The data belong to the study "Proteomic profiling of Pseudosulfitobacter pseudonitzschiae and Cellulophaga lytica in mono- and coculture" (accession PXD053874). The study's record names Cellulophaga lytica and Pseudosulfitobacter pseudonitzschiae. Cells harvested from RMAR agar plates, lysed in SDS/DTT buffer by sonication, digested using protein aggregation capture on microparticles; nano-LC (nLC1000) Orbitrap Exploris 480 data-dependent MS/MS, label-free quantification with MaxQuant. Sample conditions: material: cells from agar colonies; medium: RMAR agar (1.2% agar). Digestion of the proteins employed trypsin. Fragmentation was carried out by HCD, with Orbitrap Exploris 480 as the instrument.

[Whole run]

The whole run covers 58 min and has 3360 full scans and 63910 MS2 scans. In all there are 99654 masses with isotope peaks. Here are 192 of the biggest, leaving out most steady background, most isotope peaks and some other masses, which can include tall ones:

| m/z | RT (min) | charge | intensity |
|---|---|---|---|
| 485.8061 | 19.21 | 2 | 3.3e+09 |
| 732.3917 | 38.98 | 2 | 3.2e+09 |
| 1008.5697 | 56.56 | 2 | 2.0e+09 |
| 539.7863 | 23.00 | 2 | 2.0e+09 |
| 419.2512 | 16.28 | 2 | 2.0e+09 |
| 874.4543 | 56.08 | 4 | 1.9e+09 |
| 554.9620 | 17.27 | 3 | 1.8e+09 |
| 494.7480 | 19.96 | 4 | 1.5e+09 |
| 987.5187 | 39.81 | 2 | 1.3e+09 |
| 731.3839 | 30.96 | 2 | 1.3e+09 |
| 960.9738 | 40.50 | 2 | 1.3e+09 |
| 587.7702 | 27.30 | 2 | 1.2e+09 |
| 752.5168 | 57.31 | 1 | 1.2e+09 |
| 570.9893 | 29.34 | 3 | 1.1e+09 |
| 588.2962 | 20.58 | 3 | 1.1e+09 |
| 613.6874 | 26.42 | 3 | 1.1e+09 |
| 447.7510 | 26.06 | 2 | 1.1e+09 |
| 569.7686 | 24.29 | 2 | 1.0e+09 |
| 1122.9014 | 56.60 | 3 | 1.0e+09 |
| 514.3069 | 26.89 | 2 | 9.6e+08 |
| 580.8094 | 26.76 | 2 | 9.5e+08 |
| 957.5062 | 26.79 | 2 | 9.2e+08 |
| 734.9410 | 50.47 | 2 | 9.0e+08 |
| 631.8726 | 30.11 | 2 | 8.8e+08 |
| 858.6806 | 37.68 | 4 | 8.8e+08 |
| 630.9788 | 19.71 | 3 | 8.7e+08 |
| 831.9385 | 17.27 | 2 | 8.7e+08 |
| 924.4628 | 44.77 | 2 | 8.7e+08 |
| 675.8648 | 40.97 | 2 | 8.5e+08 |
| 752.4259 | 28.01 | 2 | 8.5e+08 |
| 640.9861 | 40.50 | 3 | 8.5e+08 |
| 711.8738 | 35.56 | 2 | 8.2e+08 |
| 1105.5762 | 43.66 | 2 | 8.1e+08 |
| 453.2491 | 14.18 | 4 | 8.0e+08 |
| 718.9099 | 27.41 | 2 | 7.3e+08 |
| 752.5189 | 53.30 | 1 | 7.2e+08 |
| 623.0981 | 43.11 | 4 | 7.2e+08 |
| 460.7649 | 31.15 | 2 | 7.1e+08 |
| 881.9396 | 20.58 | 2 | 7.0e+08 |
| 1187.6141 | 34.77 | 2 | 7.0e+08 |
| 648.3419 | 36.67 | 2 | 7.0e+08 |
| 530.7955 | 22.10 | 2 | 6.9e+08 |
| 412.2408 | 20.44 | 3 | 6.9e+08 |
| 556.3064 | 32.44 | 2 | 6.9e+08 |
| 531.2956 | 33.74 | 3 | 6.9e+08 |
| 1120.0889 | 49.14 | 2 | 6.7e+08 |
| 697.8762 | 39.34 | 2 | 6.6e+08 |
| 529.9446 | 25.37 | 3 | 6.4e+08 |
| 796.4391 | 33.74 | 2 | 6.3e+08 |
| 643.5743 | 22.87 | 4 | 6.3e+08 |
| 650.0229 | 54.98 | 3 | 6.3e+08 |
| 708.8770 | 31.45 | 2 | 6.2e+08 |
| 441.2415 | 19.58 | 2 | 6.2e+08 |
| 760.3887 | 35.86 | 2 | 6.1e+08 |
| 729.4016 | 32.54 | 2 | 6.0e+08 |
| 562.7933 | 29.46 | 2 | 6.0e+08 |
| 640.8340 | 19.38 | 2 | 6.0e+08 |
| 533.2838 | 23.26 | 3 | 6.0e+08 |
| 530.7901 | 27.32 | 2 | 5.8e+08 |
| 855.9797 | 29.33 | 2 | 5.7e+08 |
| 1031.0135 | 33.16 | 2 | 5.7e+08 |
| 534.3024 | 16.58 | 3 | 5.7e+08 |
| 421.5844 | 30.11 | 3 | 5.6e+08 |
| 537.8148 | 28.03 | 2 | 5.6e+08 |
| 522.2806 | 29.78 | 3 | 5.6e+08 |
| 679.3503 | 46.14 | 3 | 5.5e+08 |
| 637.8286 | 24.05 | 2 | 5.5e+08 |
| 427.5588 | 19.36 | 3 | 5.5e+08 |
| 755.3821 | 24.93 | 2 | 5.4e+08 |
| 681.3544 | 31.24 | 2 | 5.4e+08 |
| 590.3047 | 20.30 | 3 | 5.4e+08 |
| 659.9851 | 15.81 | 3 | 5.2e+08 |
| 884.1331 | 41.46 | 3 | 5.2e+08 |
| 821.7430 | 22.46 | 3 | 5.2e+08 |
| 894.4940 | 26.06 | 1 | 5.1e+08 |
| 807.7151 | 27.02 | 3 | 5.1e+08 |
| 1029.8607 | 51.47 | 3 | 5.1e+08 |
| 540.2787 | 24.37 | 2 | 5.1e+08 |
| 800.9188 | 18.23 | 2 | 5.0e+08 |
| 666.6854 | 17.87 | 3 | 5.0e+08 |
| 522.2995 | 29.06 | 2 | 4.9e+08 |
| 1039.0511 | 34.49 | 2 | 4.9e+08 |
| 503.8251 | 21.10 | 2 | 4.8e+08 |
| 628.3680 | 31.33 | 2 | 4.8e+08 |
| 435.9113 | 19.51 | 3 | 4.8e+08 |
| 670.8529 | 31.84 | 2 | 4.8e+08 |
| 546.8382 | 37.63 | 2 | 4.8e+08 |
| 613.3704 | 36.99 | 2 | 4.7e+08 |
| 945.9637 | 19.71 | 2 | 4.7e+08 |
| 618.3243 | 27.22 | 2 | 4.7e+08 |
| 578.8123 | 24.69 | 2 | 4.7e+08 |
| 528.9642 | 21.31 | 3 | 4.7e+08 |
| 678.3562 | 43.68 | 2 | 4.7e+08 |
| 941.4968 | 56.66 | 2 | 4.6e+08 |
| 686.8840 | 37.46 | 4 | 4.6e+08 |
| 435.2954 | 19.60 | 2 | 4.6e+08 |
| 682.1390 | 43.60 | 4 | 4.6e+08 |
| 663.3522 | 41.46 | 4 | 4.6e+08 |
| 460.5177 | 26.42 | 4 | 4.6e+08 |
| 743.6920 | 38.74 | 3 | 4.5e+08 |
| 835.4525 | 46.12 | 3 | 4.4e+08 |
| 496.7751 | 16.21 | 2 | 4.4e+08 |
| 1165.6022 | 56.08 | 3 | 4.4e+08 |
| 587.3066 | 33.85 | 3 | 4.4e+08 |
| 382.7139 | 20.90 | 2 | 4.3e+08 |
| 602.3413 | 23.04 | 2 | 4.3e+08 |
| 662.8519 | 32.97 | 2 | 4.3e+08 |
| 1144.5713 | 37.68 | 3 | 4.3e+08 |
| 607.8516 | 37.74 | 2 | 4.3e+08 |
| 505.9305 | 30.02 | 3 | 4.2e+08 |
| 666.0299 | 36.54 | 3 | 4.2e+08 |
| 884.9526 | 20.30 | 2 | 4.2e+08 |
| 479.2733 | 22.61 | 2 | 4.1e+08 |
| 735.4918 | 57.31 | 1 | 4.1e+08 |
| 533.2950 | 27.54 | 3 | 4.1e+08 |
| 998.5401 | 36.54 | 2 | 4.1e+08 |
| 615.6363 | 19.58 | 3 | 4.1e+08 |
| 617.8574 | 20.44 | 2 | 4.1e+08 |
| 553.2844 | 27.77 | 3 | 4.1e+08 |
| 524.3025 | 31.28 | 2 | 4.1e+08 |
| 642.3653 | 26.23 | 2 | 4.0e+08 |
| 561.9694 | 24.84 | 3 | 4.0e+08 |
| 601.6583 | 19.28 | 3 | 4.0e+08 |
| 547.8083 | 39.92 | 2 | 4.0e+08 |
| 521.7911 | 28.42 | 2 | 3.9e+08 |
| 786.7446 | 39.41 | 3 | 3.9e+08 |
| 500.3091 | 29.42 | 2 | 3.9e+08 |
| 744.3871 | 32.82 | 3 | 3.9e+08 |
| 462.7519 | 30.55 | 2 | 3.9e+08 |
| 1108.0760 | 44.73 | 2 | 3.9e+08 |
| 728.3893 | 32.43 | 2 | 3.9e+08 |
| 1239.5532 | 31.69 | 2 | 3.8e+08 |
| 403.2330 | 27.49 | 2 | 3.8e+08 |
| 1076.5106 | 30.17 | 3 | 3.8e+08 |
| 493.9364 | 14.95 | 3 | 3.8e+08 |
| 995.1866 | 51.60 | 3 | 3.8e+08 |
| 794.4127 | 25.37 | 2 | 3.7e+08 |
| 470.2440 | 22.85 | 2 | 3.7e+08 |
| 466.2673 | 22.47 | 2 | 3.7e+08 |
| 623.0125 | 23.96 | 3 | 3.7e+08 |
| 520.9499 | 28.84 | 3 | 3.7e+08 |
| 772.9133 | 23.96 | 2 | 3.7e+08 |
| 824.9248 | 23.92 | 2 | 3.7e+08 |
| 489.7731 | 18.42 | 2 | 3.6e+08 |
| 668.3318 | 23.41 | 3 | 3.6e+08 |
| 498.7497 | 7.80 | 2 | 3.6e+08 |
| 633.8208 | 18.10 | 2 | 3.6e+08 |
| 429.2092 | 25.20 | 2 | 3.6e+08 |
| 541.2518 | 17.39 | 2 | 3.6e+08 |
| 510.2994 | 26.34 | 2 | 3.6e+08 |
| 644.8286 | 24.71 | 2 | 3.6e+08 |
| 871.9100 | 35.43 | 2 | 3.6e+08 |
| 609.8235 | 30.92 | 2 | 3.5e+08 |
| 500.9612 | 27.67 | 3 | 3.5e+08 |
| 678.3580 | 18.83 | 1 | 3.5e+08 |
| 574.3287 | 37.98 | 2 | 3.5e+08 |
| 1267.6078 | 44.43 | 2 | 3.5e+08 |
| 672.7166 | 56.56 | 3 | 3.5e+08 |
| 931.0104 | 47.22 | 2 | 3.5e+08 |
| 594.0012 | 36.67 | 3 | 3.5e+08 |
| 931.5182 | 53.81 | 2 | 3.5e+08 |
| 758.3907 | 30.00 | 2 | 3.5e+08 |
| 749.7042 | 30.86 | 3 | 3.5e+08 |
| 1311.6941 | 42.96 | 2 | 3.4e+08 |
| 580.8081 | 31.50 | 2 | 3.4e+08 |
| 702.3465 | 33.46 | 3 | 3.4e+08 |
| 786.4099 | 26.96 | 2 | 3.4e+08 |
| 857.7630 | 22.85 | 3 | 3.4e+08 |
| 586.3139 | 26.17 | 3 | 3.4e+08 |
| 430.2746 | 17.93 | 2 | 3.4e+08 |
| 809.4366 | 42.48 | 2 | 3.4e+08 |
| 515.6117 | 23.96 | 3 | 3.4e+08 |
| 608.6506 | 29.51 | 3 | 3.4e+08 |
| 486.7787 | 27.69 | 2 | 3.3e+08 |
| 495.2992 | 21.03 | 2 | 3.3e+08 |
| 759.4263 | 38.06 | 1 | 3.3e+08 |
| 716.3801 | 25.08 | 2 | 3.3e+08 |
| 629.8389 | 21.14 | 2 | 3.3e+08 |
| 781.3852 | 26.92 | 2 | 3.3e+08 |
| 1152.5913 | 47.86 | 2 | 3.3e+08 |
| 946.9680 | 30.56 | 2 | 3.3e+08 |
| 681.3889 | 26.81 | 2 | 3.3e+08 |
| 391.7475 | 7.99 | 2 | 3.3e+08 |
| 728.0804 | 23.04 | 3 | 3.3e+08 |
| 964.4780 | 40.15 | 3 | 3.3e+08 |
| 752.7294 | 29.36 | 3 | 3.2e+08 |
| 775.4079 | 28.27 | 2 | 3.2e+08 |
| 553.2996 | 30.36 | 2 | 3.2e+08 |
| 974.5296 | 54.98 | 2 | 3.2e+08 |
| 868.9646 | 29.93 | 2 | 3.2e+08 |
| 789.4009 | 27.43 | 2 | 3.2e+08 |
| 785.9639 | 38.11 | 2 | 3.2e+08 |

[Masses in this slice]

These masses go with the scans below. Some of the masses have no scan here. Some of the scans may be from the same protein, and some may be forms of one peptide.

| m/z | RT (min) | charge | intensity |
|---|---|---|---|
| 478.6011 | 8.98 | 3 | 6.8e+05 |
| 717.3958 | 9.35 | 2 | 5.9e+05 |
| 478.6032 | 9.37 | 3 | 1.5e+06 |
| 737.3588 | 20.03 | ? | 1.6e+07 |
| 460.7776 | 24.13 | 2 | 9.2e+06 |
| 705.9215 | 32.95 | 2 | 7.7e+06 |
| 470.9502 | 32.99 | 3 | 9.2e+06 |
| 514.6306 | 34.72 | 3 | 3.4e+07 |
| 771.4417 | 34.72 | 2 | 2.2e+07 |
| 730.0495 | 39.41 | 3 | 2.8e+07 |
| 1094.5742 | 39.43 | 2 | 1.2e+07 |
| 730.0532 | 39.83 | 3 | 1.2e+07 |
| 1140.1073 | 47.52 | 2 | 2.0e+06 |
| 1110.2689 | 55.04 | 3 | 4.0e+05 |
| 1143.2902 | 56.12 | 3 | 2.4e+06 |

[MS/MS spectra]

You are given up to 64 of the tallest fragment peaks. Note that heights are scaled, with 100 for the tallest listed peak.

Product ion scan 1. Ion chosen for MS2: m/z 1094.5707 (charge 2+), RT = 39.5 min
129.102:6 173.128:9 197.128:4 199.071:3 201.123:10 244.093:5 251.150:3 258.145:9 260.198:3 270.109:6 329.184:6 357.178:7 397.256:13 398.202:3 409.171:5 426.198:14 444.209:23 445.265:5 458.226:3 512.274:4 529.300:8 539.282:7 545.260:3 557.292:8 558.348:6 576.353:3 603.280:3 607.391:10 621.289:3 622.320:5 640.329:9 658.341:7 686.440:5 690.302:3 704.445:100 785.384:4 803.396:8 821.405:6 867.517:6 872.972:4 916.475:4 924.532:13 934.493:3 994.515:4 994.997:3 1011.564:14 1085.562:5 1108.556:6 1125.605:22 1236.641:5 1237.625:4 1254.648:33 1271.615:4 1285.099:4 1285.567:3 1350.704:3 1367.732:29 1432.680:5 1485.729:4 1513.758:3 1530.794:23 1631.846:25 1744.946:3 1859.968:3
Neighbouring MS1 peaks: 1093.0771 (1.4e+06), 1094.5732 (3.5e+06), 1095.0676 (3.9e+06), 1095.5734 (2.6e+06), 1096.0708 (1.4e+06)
Fragment annotation:
* 129.102 = y1-H2O
* 173.128 = a2
* 201.123 = b2
* 244.093 = int(EN)
* 251.150 = int(LH)
* 258.145 = b3
* 260.198 = y2
* 329.184 = b4
* 357.178 = int(LEN)
* 397.256 = y3
* 426.198 = b5-H2O
* 444.209 = b5
* 529.300 = a6
* 539.282 = b6-H2O
* 557.292 = b6
* 607.391 = y5
* 640.329 = b7-H2O
* 658.341 = b7
* 704.445 = y6
* 803.396 = b8-H2O
* 821.405 = b8
* 867.517 = y7
* 872.972 = y15++
* 916.475 = b9-H2O
* 924.532 = y8
* 934.493 = b9
* 994.515 = y18++
* 1011.564 = y9
* 1085.562 = p-H2O++
* 1125.605 = y10
* 1236.641 = y11-H2O
* 1237.625 = y11-NH3
* 1254.648 = y11
* 1350.704 = y12-NH3
* 1367.732 = y12
* 1513.758 = y13-NH3
* 1530.794 = y13
* 1631.846 = y14
* 1859.968 = y16
Leading candidate: SLGADITYLENSGYPPLHIK [0.99]
From: 3-phosphoshikimate 1-carboxyvinyltransferase (aroA, F0RDQ4)

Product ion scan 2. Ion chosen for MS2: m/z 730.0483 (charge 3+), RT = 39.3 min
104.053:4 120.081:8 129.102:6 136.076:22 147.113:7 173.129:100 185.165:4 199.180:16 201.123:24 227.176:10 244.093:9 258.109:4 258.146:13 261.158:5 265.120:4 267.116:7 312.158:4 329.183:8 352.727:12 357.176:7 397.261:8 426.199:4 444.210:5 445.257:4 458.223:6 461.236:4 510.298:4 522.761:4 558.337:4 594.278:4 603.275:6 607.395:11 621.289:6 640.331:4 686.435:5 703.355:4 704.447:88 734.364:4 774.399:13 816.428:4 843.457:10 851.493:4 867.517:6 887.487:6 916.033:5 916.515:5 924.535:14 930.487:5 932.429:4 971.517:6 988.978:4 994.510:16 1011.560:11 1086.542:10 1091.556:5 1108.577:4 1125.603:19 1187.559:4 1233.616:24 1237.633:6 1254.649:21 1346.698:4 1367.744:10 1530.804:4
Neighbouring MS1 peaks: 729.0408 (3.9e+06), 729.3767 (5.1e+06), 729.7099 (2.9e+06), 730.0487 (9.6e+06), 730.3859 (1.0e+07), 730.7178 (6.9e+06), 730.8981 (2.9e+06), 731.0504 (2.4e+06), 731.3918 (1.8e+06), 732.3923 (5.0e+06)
The same neutral mass as scan 1, at another charge and at about the same time. Recurring here: that scan's y7, y8, y9, y10, y11, y12, y13 and y18++.
Fragment annotation:
* 129.102 = y1-H2O
* 136.076 = Imm-Y
* 147.113 = y1
* 173.129 = a2
* 201.123 = b2
* 244.093 = int(EN)
* 258.146 = b3
* 265.120 = int(TY)
* 329.183 = b4
* 352.727 = y6++
* 357.176 = int(LEN)
* 397.261 = y3
* 426.199 = b5-H2O
* 444.210 = b5
* 445.257 = int(PPLH)
* 607.395 = y5
* 640.331 = b7-H2O
* 704.447 = y6
* 816.428 = y14++
* 867.517 = y7
* 924.535 = y8
* 930.487 = y16++
* 994.510 = y18++
* 1011.560 = y9
* 1108.577 = y10-NH3
* 1125.603 = y10
* 1237.633 = y11-NH3
* 1254.649 = y11
* 1367.744 = y12
* 1530.804 = y13
Leading candidate: SLGADITYLENSGYPPLHIK [0.99]
From: 3-phosphoshikimate 1-carboxyvinyltransferase (aroA, F0RDQ4)

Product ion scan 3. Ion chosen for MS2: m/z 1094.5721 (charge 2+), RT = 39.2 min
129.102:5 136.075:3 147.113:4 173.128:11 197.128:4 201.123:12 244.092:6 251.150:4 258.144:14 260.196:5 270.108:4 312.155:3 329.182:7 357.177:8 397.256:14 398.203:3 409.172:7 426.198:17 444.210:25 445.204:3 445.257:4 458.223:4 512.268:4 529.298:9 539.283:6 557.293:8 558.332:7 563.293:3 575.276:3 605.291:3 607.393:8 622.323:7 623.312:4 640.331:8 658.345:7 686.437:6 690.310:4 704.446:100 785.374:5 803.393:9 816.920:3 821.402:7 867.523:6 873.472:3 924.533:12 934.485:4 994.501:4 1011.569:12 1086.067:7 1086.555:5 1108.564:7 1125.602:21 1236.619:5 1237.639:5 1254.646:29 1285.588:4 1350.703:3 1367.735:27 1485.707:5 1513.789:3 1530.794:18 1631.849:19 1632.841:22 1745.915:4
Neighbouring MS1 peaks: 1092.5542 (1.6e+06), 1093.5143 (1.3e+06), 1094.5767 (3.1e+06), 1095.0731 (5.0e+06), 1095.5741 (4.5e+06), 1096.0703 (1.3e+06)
The same precursor as scan 1 and at about the same time. Recurring here: scan 1's y8, y9, y10, y11, y12, y13, y14 and y18++.
Fragment annotation:
* 129.102 = y1-H2O
* 136.075 = Imm-Y
* 147.113 = y1
* 173.128 = a2
* 201.123 = b2
* 244.092 = int(EN)
* 251.150 = int(LH)
* 258.144 = b3
* 260.196 = y2
* 329.182 = b4
* 357.177 = int(LEN)
* 397.256 = y3
* 426.198 = b5-H2O
* 444.210 = b5
* 445.257 = int(PPLH)
* 529.298 = a6
* 539.283 = b6-H2O
* 557.293 = b6
* 607.393 = y5
* 640.331 = b7-H2O
* 658.345 = b7
* 704.446 = y6
* 803.393 = b8-H2O
* 821.402 = b8
* 924.533 = y8
* 934.485 = b9
* 994.501 = y18++
* 1011.569 = y9
* 1086.067 = p-NH3++
* 1108.564 = y10-NH3
* 1125.602 = y10
* 1237.639 = y11-NH3
* 1254.646 = y11
* 1350.703 = y12-NH3
* 1367.735 = y12
* 1513.789 = y13-NH3
* 1530.794 = y13
* 1631.849 = y14
* 1632.841 = y14 iso1
Leading candidate: SLGADITYLENSGYPPLHIK [0.99]
From: 3-phosphoshikimate 1-carboxyvinyltransferase (aroA, F0RDQ4)

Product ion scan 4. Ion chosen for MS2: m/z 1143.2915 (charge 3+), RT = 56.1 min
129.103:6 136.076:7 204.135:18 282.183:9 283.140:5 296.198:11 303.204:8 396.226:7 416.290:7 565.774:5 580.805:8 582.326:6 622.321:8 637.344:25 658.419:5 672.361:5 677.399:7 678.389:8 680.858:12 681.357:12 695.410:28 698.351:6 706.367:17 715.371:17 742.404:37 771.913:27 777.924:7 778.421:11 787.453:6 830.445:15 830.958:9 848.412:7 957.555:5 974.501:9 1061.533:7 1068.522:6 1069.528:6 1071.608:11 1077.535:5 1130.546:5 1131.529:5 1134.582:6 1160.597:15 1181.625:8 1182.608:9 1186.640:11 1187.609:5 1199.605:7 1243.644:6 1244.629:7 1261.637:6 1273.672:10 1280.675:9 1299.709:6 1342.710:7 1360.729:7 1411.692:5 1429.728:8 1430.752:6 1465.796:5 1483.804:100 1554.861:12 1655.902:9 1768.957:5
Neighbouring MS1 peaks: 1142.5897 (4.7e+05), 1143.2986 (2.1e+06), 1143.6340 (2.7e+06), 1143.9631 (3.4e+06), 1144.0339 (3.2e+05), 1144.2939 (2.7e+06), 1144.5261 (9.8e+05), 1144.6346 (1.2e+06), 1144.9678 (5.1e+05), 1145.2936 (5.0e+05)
Fragment annotation:
* 129.103 = y1-H2O
* 136.076 = Imm-Y
* 204.135 = y2
* 282.183 = b3-H2O
* 283.140 = int(PAN)
* 303.204 = y3
* 396.226 = int(LPAN)
* 416.290 = y4
* 582.326 = b6
* 658.419 = y6
* 677.399 = b7-H2O
* 678.389 = b7-NH3
* 695.410 = b7
* 742.404 = y14++
* 777.924 = y15++
* 778.421 = y15++ iso1
* 787.453 = y7
* 957.555 = y9
* 1071.608 = y10
* 1160.597 = b11
* 1186.640 = y11
* 1273.672 = b12
* 1299.709 = y12
* 1342.710 = b13-H2O
* 1360.729 = b13
* 1429.728 = b14-H2O
* 1465.796 = y14-H2O
* 1483.804 = y14
* 1554.861 = y15
* 1655.902 = y16
* 1768.957 = y17
Leading candidate: VSLPANISSQYISSLVLTAPSLDNGLELELVGK [0.99]
From: 3-phosphoshikimate 1-carboxyvinyltransferase (aroA, F0RDQ4)

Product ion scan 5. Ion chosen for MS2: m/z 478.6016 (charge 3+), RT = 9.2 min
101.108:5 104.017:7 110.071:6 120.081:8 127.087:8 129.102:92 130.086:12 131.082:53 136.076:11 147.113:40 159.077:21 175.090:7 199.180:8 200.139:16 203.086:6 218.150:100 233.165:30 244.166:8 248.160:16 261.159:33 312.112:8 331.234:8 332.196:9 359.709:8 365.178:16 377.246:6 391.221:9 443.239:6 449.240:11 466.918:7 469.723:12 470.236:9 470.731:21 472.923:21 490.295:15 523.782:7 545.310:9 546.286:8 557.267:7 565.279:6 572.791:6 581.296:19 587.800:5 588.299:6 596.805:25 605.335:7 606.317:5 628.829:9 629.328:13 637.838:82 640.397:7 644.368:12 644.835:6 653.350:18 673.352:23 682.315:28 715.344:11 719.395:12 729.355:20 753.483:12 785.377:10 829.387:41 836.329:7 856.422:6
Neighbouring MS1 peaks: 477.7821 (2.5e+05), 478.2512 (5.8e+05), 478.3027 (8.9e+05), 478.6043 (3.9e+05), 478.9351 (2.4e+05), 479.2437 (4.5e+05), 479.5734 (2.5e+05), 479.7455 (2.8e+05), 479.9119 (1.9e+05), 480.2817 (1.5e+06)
Fragment annotation:
* 101.108 = a1
* 129.102 = y1-H2O
* 130.086 = y1-NH3
* 147.113 = y1
* 248.160 = y2
* 472.923 = p-NH3+++
* 490.295 = y4
* 546.286 = y9++
* 587.800 = y10-H2O++
* 588.299 = y10-NH3++
* 596.805 = y10++
* 644.835 = y11-NH3++
* 653.350 = y11++
* 719.395 = y6
Leading candidate: KITDKETQEITK [0.99]
From: 3-phosphoshikimate 1-carboxyvinyltransferase (aroA, F0RDQ4)

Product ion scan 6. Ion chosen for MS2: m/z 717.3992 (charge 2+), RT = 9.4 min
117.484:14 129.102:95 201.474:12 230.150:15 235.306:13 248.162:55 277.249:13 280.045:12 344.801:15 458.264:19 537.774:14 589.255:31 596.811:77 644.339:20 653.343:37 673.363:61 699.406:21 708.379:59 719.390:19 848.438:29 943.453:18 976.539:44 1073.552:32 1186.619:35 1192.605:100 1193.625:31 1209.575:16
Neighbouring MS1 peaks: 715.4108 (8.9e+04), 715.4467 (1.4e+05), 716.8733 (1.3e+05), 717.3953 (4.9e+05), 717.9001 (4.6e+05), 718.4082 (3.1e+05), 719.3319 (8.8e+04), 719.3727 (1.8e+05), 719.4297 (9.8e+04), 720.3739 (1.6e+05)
The same neutral mass as scan 5, in a different charge state and at about the same time. Recurring here: scan 5's y2, y6, y10++ and y11++.
Fragment annotation:
* 129.102 = y1-H2O
* 230.150 = y2-H2O
* 248.162 = y2
* 458.264 = b4
* 537.774 = y9-NH3++
* 596.811 = y10++
* 644.339 = b11++
* 653.343 = y11++
* 708.379 = p-H2O++
* 719.390 = y6
* 848.438 = y7
* 976.539 = y8
* 1073.552 = b9
* 1186.619 = b10
* 1192.605 = y10
Leading candidate: KITDKETQEITK [0.99]
From: 3-phosphoshikimate 1-carboxyvinyltransferase (aroA, F0RDQ4)

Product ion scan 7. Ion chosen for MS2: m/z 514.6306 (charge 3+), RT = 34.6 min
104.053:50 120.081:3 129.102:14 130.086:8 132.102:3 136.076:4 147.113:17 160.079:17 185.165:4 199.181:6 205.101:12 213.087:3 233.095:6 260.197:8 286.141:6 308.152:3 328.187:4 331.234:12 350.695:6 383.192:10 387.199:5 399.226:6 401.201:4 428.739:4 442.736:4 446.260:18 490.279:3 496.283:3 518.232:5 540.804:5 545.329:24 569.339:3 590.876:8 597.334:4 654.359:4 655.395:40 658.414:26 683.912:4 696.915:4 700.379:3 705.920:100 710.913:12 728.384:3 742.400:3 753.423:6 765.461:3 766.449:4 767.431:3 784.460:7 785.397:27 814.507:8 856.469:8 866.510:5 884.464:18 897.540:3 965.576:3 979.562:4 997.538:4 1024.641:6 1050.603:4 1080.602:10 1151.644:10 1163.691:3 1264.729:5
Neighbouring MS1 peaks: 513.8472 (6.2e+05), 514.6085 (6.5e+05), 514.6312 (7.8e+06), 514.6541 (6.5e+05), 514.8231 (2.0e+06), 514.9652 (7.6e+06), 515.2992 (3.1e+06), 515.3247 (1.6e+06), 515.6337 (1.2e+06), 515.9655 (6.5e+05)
Fragment annotation:
* 104.053 = Imm-M
* 129.102 = y1-H2O
* 130.086 = y1-NH3
* 147.113 = y1
* 205.101 = a2
* 233.095 = b2
* 260.197 = y2
* 286.141 = int(VDA)
* 308.152 = b5++
* 328.187 = int(LVD)
* 331.234 = y3
* 387.199 = int(TER)
* 399.226 = int(LVDA)
* 442.736 = b8++
* 446.260 = y4
* 545.329 = y5
* 590.876 = y11++
* 655.395 = y12++
* 658.414 = y6
* 696.915 = y13-H2O++
* 705.920 = y13++
* 785.397 = b7
* 814.507 = y8
* 856.469 = a8
* 884.464 = b8
* 1024.641 = y10
Leading candidate: MTERPIGVLVDALK [0.99]
From: 3-phosphoshikimate 1-carboxyvinyltransferase (aroA, F0RDQ4)

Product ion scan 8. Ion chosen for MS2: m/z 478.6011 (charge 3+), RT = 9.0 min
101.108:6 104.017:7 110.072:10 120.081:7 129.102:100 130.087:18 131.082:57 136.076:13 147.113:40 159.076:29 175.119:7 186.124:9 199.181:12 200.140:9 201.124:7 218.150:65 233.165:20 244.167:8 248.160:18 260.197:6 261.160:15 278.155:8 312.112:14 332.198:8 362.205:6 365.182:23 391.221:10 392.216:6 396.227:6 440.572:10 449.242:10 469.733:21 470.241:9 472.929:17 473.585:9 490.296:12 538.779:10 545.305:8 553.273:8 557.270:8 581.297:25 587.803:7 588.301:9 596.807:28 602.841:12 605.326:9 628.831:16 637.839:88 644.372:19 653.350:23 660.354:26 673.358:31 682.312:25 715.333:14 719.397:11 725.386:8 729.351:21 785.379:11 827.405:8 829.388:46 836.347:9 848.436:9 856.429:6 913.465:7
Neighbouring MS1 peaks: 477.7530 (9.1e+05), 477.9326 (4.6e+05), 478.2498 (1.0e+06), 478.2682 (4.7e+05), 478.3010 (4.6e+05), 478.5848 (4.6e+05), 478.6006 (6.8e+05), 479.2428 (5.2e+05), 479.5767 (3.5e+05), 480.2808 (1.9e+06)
The same precursor as scan 5 and at about the same time. The peaks in common include scan 5's y1, y2, y4, y6, y10++ and y11++.
Fragment annotation:
* 101.108 = a1
* 129.102 = y1-H2O
* 130.087 = y1-NH3
* 147.113 = y1
* 248.160 = y2
* 472.929 = p-NH3+++
* 490.296 = y4
* 587.803 = y10-H2O++
* 588.301 = y10-NH3++
* 596.807 = y10++
* 653.350 = y11++
* 719.397 = y6
* 848.436 = y7
Leading candidate: KITDKETQEITK [0.99]
From: 3-phosphoshikimate 1-carboxyvinyltransferase (aroA, F0RDQ4)

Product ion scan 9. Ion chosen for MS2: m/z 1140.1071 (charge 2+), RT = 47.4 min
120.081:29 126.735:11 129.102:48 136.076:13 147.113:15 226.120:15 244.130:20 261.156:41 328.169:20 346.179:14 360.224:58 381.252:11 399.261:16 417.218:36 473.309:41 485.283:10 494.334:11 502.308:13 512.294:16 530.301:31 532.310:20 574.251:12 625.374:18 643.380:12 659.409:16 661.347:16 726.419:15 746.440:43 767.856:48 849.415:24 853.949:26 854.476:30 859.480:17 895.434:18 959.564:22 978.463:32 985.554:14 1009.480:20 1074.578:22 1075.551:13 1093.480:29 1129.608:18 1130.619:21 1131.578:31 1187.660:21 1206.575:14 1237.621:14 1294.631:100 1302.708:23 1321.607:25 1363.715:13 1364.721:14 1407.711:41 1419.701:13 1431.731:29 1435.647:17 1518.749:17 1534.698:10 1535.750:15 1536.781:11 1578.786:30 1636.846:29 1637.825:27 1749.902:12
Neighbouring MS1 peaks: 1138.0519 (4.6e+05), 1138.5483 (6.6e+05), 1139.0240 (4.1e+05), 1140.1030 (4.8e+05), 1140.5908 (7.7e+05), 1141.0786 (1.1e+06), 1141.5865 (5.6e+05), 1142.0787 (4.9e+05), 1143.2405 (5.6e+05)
Fragment annotation:
* 120.081 = Imm-F
* 129.102 = y1-H2O
* 147.113 = y1
* 328.169 = b3-H2O
* 346.179 = b3
* 399.261 = int(TLAL)
* 417.218 = b4
* 502.308 = a5
* 512.294 = b5-H2O
* 530.301 = b5
* 532.310 = y5
* 625.374 = b6-H2O
* 643.380 = b6
* 661.347 = y6
* 726.419 = b7-H2O
* 854.476 = b8-H2O
* 1009.480 = y9
* 1074.578 = y20++
* 1131.578 = p-NH3++
* 1237.621 = y11
* 1294.631 = y12
* 1407.711 = y13
* 1518.749 = y14-NH3
* 1535.750 = y14
* 1636.846 = y15
* 1749.902 = y16
Leading candidate: MTLALLTQIGVENSFEGNTIK [0.99]
From: 3-phosphoshikimate 1-carboxyvinyltransferase (aroA, F0RDQ4)

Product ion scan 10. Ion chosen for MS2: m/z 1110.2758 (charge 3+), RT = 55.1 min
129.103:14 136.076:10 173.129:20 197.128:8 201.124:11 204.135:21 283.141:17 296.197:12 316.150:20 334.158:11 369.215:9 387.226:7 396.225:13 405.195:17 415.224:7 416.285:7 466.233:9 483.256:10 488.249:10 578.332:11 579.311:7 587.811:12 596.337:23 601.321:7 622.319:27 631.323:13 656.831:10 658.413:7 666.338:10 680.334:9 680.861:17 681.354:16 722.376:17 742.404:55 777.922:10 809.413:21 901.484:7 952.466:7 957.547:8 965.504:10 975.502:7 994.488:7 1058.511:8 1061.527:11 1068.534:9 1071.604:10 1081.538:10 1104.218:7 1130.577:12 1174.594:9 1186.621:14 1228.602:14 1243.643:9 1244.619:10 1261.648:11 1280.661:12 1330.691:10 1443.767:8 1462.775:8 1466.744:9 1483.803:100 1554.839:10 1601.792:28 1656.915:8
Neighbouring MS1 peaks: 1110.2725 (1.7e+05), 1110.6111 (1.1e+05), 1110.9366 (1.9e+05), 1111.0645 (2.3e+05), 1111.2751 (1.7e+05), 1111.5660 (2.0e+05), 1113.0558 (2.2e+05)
Against scan 4, the neutral mass is about 99.05 Da lighter. Recurring here: that scan's y4, y6, y10, y11, y14, y14++, y15 and y15++. Shifted by that mass: that scan's b11 to 1061.527 (b10 here).
Fragment annotation:
* 129.103 = y1-H2O
* 136.076 = Imm-Y
* 173.129 = a2
* 201.124 = b2
* 204.135 = y2
* 283.141 = int(PAN)
* 316.150 = int(SLD)
* 369.215 = b4
* 387.226 = int(SSLV)
* 396.225 = int(LPAN)
* 416.285 = y4
* 466.233 = b5-NH3
* 483.256 = b5
* 578.332 = b6-H2O
* 579.311 = b6-NH3
* 596.337 = b6
* 658.413 = y6
* 666.338 = b7-NH3
* 742.404 = y14++
* 777.922 = y15++
* 1061.527 = b10
* 1071.604 = y10
* 1186.621 = y11
* 1243.643 = b12-H2O
* 1244.619 = b12-NH3
* 1261.648 = b12
* 1483.803 = y14
* 1554.839 = y15
Leading candidate: SLPANISSQYISSLVLTAPSLDNGLELELVGK [0.90]
From: 3-phosphoshikimate 1-carboxyvinyltransferase (aroA, F0RDQ4)

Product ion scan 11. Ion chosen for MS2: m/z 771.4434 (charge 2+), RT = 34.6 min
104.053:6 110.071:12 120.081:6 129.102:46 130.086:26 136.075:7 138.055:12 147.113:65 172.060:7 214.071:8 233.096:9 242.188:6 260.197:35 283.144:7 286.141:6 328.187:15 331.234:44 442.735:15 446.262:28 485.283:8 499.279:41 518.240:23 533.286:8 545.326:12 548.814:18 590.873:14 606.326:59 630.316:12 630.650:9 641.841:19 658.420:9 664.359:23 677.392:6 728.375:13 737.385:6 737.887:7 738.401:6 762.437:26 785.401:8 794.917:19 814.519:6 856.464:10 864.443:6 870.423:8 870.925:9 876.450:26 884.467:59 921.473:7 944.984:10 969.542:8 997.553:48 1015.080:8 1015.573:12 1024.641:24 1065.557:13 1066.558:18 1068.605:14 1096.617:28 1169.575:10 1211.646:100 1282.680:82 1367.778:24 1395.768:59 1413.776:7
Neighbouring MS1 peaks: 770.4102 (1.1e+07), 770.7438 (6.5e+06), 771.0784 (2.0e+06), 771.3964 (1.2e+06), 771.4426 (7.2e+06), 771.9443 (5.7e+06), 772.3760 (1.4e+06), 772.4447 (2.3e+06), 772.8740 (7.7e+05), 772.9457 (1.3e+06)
Same neutral mass as scan 7, in a different charge state and at about the same time. The peaks in common include scan 7's y1, y2, y3, y4, y5, y6, y10 and y11++.
Fragment annotation:
* 104.053 = Imm-M
* 129.102 = y1-H2O
* 130.086 = y1-NH3
* 147.113 = y1
* 233.096 = b2
* 242.188 = y2-H2O
* 260.197 = y2
* 286.141 = int(VDA)
* 328.187 = int(LVD)
* 331.234 = y3
* 442.735 = b8++
* 446.262 = y4
* 499.279 = b9++
* 518.240 = b4
* 545.326 = y5
* 548.814 = b10++
* 590.873 = y11++
* 606.326 = b11++
* 641.841 = b12++
* 658.420 = y6
* 728.375 = b6
* 762.437 = p-H2O++
* 785.401 = b7
* 884.467 = b8
* 997.553 = b9
* 1024.641 = y10
* 1096.617 = b10
* 1211.646 = b11
* 1282.680 = b12
* 1367.778 = a13
* 1395.768 = b13
Leading candidate: MTERPIGVLVDALK [0.99]
From: 3-phosphoshikimate 1-carboxyvinyltransferase (aroA, F0RDQ4)

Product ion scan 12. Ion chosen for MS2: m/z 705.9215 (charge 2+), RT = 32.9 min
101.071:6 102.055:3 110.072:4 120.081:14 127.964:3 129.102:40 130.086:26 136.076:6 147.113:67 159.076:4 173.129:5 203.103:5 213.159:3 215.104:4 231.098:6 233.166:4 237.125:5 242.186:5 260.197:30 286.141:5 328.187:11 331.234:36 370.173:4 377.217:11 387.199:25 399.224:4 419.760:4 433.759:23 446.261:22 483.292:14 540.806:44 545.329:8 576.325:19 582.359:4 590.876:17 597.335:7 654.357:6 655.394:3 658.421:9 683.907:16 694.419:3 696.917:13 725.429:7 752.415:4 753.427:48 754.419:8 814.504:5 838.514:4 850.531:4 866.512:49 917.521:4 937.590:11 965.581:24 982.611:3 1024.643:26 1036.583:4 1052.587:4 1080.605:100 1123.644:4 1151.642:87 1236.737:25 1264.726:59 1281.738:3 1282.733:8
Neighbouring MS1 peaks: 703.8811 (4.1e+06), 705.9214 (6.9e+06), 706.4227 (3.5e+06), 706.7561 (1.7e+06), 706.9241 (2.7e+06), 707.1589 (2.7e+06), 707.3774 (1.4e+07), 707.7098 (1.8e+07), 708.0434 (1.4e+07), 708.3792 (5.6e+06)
Compared with scan 7, this peptide measures about 131.04 Da lighter. Recurring here: that scan's y2, y3, y4, y5, y8, y10, y11++ and y12++. Moved by the same mass, divided by the ion's charge: scan 7's b7 to 654.357 (b6 here), b8 to 753.427 (b7 here), b8++ to 377.217 (b7++ here).
Fragment annotation:
* 102.055 = Imm-E
* 129.102 = y1-H2O
* 130.086 = y1-NH3
* 147.113 = y1
* 203.103 = a2
* 213.159 = int(VL)
* 215.104 = int(VD)
* 231.098 = b2
* 242.186 = y2-H2O
* 260.197 = y2
* 286.141 = int(VDA)
* 328.187 = int(LVD)
* 331.234 = y3
* 370.173 = b3-NH3
* 377.217 = b7++
* 387.199 = b3
* 399.224 = int(LVDA)
* 433.759 = b8++
* 446.261 = y4
* 483.292 = b9++
* 540.806 = b10++
* 545.329 = y5
* 576.325 = b11++
* 582.359 = y11-NH3++
* 590.876 = y11++
* 597.335 = b5
* 654.357 = b6
* 655.394 = y12++
* 696.917 = p-H2O++
* 725.429 = a7
* 753.427 = b7
* 814.504 = y8
* 838.514 = a8
* 866.512 = b8
* 937.590 = a9
* 965.581 = b9
* 1024.643 = y10
* 1080.605 = b10
* 1123.644 = a11
* 1151.642 = b11
* 1236.737 = a12
* 1264.726 = b12
Leading candidate: TERPIGVLVDALK [0.99]
From: 3-phosphoshikimate 1-carboxyvinyltransferase (aroA, F0RDQ4)

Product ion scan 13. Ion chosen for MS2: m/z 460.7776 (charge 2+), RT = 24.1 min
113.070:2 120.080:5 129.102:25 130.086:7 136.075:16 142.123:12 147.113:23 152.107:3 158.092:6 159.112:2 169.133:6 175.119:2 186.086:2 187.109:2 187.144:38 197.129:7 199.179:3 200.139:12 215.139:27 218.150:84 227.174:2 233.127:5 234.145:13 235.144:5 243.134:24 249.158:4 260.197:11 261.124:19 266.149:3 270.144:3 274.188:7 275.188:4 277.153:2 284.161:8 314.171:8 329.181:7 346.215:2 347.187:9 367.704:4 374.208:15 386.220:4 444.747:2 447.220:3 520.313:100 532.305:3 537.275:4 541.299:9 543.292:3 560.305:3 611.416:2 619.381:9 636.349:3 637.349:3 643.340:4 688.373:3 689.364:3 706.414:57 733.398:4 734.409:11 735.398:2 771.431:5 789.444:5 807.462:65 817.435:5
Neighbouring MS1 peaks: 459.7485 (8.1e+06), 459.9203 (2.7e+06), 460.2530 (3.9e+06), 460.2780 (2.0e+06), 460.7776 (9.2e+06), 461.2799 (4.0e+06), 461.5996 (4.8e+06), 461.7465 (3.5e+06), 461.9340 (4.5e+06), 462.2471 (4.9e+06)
Fragment annotation:
* 129.102 = y1-H2O
* 130.086 = y1-NH3
* 136.075 = Imm-Y
* 147.113 = y1
* 159.112 = int(SV-CO)
* 187.109 = int(SV)
* 187.144 = a2
* 197.129 = b2-H2O
* 215.139 = b2
* 233.127 = int(PY-CO)
* 249.158 = int(YI-CO)
* 260.197 = y2
* 261.124 = int(PY)
* 277.153 = int(YI)
* 284.161 = b3-H2O
* 374.208 = int(PYI)
* 520.313 = y4
* 619.381 = y5
* 643.340 = b6-H2O
* 706.414 = y6
* 789.444 = y7-H2O
* 807.462 = y7
Leading candidate: ITSVPYIK [0.99]
From: 3-phosphoshikimate 1-carboxyvinyltransferase (aroA, F0RDQ4)

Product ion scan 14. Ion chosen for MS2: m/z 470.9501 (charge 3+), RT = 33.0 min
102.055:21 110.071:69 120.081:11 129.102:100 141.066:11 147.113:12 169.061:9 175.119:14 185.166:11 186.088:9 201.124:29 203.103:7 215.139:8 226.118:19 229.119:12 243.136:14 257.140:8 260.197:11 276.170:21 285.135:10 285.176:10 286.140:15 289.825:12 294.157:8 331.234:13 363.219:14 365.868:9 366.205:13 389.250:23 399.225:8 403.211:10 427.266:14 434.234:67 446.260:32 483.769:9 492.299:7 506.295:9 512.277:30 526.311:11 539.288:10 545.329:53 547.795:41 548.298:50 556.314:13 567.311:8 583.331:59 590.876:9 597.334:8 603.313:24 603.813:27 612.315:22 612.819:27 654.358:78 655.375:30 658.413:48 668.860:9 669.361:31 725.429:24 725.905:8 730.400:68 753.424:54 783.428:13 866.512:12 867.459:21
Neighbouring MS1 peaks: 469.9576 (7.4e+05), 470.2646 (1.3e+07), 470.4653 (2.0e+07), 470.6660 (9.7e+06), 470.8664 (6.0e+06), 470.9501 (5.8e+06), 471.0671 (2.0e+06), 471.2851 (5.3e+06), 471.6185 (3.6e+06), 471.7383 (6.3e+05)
The same neutral mass as scan 12, at another charge and at about the same time. The peaks in common include that scan's b7, b8, y1, y2, y3, y4, y5 and y11++.
Fragment annotation:
* 102.055 = Imm-E
* 129.102 = y1-H2O
* 147.113 = y1
* 203.103 = a2
* 260.197 = y2
* 286.140 = int(VDA)
* 331.234 = y3
* 399.225 = int(LVDA)
* 446.260 = y4
* 545.329 = y5
* 590.876 = y11++
* 597.334 = b5
* 654.358 = b6
* 658.413 = y6
* 725.429 = a7
* 753.424 = b7
* 866.512 = b8
Leading candidate: TERPIGVLVDALK [0.99]
From: 3-phosphoshikimate 1-carboxyvinyltransferase (aroA, F0RDQ4)

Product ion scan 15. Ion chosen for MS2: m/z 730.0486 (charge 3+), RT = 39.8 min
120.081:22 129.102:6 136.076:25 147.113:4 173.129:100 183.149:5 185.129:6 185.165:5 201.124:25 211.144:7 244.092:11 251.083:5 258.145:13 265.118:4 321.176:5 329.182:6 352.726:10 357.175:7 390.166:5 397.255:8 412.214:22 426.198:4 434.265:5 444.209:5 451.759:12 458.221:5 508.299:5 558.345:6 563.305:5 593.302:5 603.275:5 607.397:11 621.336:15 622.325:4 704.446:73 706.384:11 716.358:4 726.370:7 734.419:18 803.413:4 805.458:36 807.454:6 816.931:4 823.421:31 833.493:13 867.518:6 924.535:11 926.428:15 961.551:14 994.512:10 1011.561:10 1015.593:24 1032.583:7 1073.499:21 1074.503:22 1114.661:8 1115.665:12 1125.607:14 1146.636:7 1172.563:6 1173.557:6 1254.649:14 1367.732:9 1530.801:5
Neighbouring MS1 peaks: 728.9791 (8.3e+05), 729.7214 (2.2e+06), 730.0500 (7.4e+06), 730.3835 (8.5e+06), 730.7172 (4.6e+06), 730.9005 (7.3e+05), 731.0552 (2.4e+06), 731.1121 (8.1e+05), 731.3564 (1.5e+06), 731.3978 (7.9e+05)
The same precursor as scan 2. Shared peaks include scan 2's y6++, y8, y9, y10, y11, y12, y13 and y18++.
Fragment annotation:
* 129.102 = y1-H2O
* 136.076 = Imm-Y
* 147.113 = y1
* 173.129 = a2
* 183.149 = int(PL-CO)
* 201.124 = b2
* 211.144 = int(PL)
* 244.092 = int(EN)
* 258.145 = b3
* 265.118 = int(TY)
* 329.182 = b4
* 352.726 = y6++
* 357.175 = int(LEN)
* 397.255 = y3
* 426.198 = b5-H2O
* 444.209 = b5
* 563.305 = y10++
* 607.397 = y5
* 704.446 = y6
* 924.535 = y8
* 994.512 = y18++
* 1011.561 = y9
* 1125.607 = y10
* 1254.649 = y11
* 1367.732 = y12
* 1530.801 = y13
Leading candidate: SLGADITYLENSGYPPLHIK [0.99]
From: 3-phosphoshikimate 1-carboxyvinyltransferase (aroA, F0RDQ4)

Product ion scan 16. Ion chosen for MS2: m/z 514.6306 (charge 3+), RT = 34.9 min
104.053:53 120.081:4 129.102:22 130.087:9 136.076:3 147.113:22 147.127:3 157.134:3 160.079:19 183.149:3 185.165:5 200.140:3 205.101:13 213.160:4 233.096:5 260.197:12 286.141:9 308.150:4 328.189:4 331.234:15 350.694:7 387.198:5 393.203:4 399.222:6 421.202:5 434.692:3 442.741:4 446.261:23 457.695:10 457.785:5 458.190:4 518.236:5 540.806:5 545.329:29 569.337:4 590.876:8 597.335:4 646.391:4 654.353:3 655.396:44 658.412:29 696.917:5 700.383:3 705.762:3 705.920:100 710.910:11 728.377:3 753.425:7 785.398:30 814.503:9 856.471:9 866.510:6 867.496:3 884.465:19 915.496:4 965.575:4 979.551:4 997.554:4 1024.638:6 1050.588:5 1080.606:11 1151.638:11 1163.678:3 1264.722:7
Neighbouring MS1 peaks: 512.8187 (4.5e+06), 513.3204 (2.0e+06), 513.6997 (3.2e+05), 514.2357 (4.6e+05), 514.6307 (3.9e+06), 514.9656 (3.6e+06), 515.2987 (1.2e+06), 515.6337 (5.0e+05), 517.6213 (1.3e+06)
Same precursor as scan 7 and at about the same time. Recurring here: scan 7's y4, y5, y6, y8, y10, y11++, y12++ and y13++.
Fragment annotation:
* 104.053 = Imm-M
* 129.102 = y1-H2O
* 130.087 = y1-NH3
* 147.113 = y1
* 185.165 = int(VL-CO)
* 205.101 = a2
* 213.160 = int(VL)
* 233.096 = b2
* 260.197 = y2
* 286.141 = int(VDA)
* 308.150 = b5++
* 328.189 = int(LVD)
* 331.234 = y3
* 387.198 = int(TER)
* 393.203 = b7++
* 399.222 = int(LVDA)
* 442.741 = b8++
* 446.261 = y4
* 518.236 = b4
* 545.329 = y5
* 590.876 = y11++
* 646.391 = y12-H2O++
* 655.396 = y12++
* 658.412 = y6
* 696.917 = y13-H2O++
* 700.383 = a6
* 705.920 = y13++
* 728.377 = b6
* 785.398 = b7
* 814.503 = y8
* 856.471 = a8
* 884.465 = b8
* 997.554 = b9
* 1024.638 = y10
Leading candidate: MTERPIGVLVDALK [0.99]
From: 3-phosphoshikimate 1-carboxyvinyltransferase (aroA, F0RDQ4)

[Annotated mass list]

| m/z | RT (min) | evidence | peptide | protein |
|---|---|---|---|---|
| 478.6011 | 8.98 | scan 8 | KITDKETQEITK | aroA |
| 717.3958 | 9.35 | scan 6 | KITDKETQEITK | aroA |
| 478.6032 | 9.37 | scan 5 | KITDKETQEITK | aroA |
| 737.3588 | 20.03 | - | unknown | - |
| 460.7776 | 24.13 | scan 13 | ITSVPYIK | aroA |
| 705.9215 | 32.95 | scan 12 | TERPIGVLVDALK | aroA |
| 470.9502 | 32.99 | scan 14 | TERPIGVLVDALK | aroA |
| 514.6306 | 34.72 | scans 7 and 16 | MTERPIGVLVDALK | aroA |
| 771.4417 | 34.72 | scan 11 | MTERPIGVLVDALK | aroA |
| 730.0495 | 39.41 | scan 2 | SLGADITYLENSGYPPLHIK | aroA |
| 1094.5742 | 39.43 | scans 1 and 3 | SLGADITYLENSGYPPLHIK | aroA |
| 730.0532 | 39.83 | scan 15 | SLGADITYLENSGYPPLHIK | aroA |
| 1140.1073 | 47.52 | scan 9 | MTLALLTQIGVENSFEGNTIK | aroA |
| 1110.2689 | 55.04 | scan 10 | SLPANISSQYISSLVLTAPSLDNGLELELVGK | aroA |
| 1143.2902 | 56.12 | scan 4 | VSLPANISSQYISSLVLTAPSLDNGLELELVGK | aroA |

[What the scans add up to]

- Scans 1, 2, 3, 4, 5, 6, 7, 8, 9, 10, 11, 12, 13, 14, 15 and 16: 8 peptides of 3-phosphoshikimate 1-carboxyvinyltransferase (aroA, F0RDQ4). These scans cover residues 96-129, 138-199 and 274-285 of its 409 residues.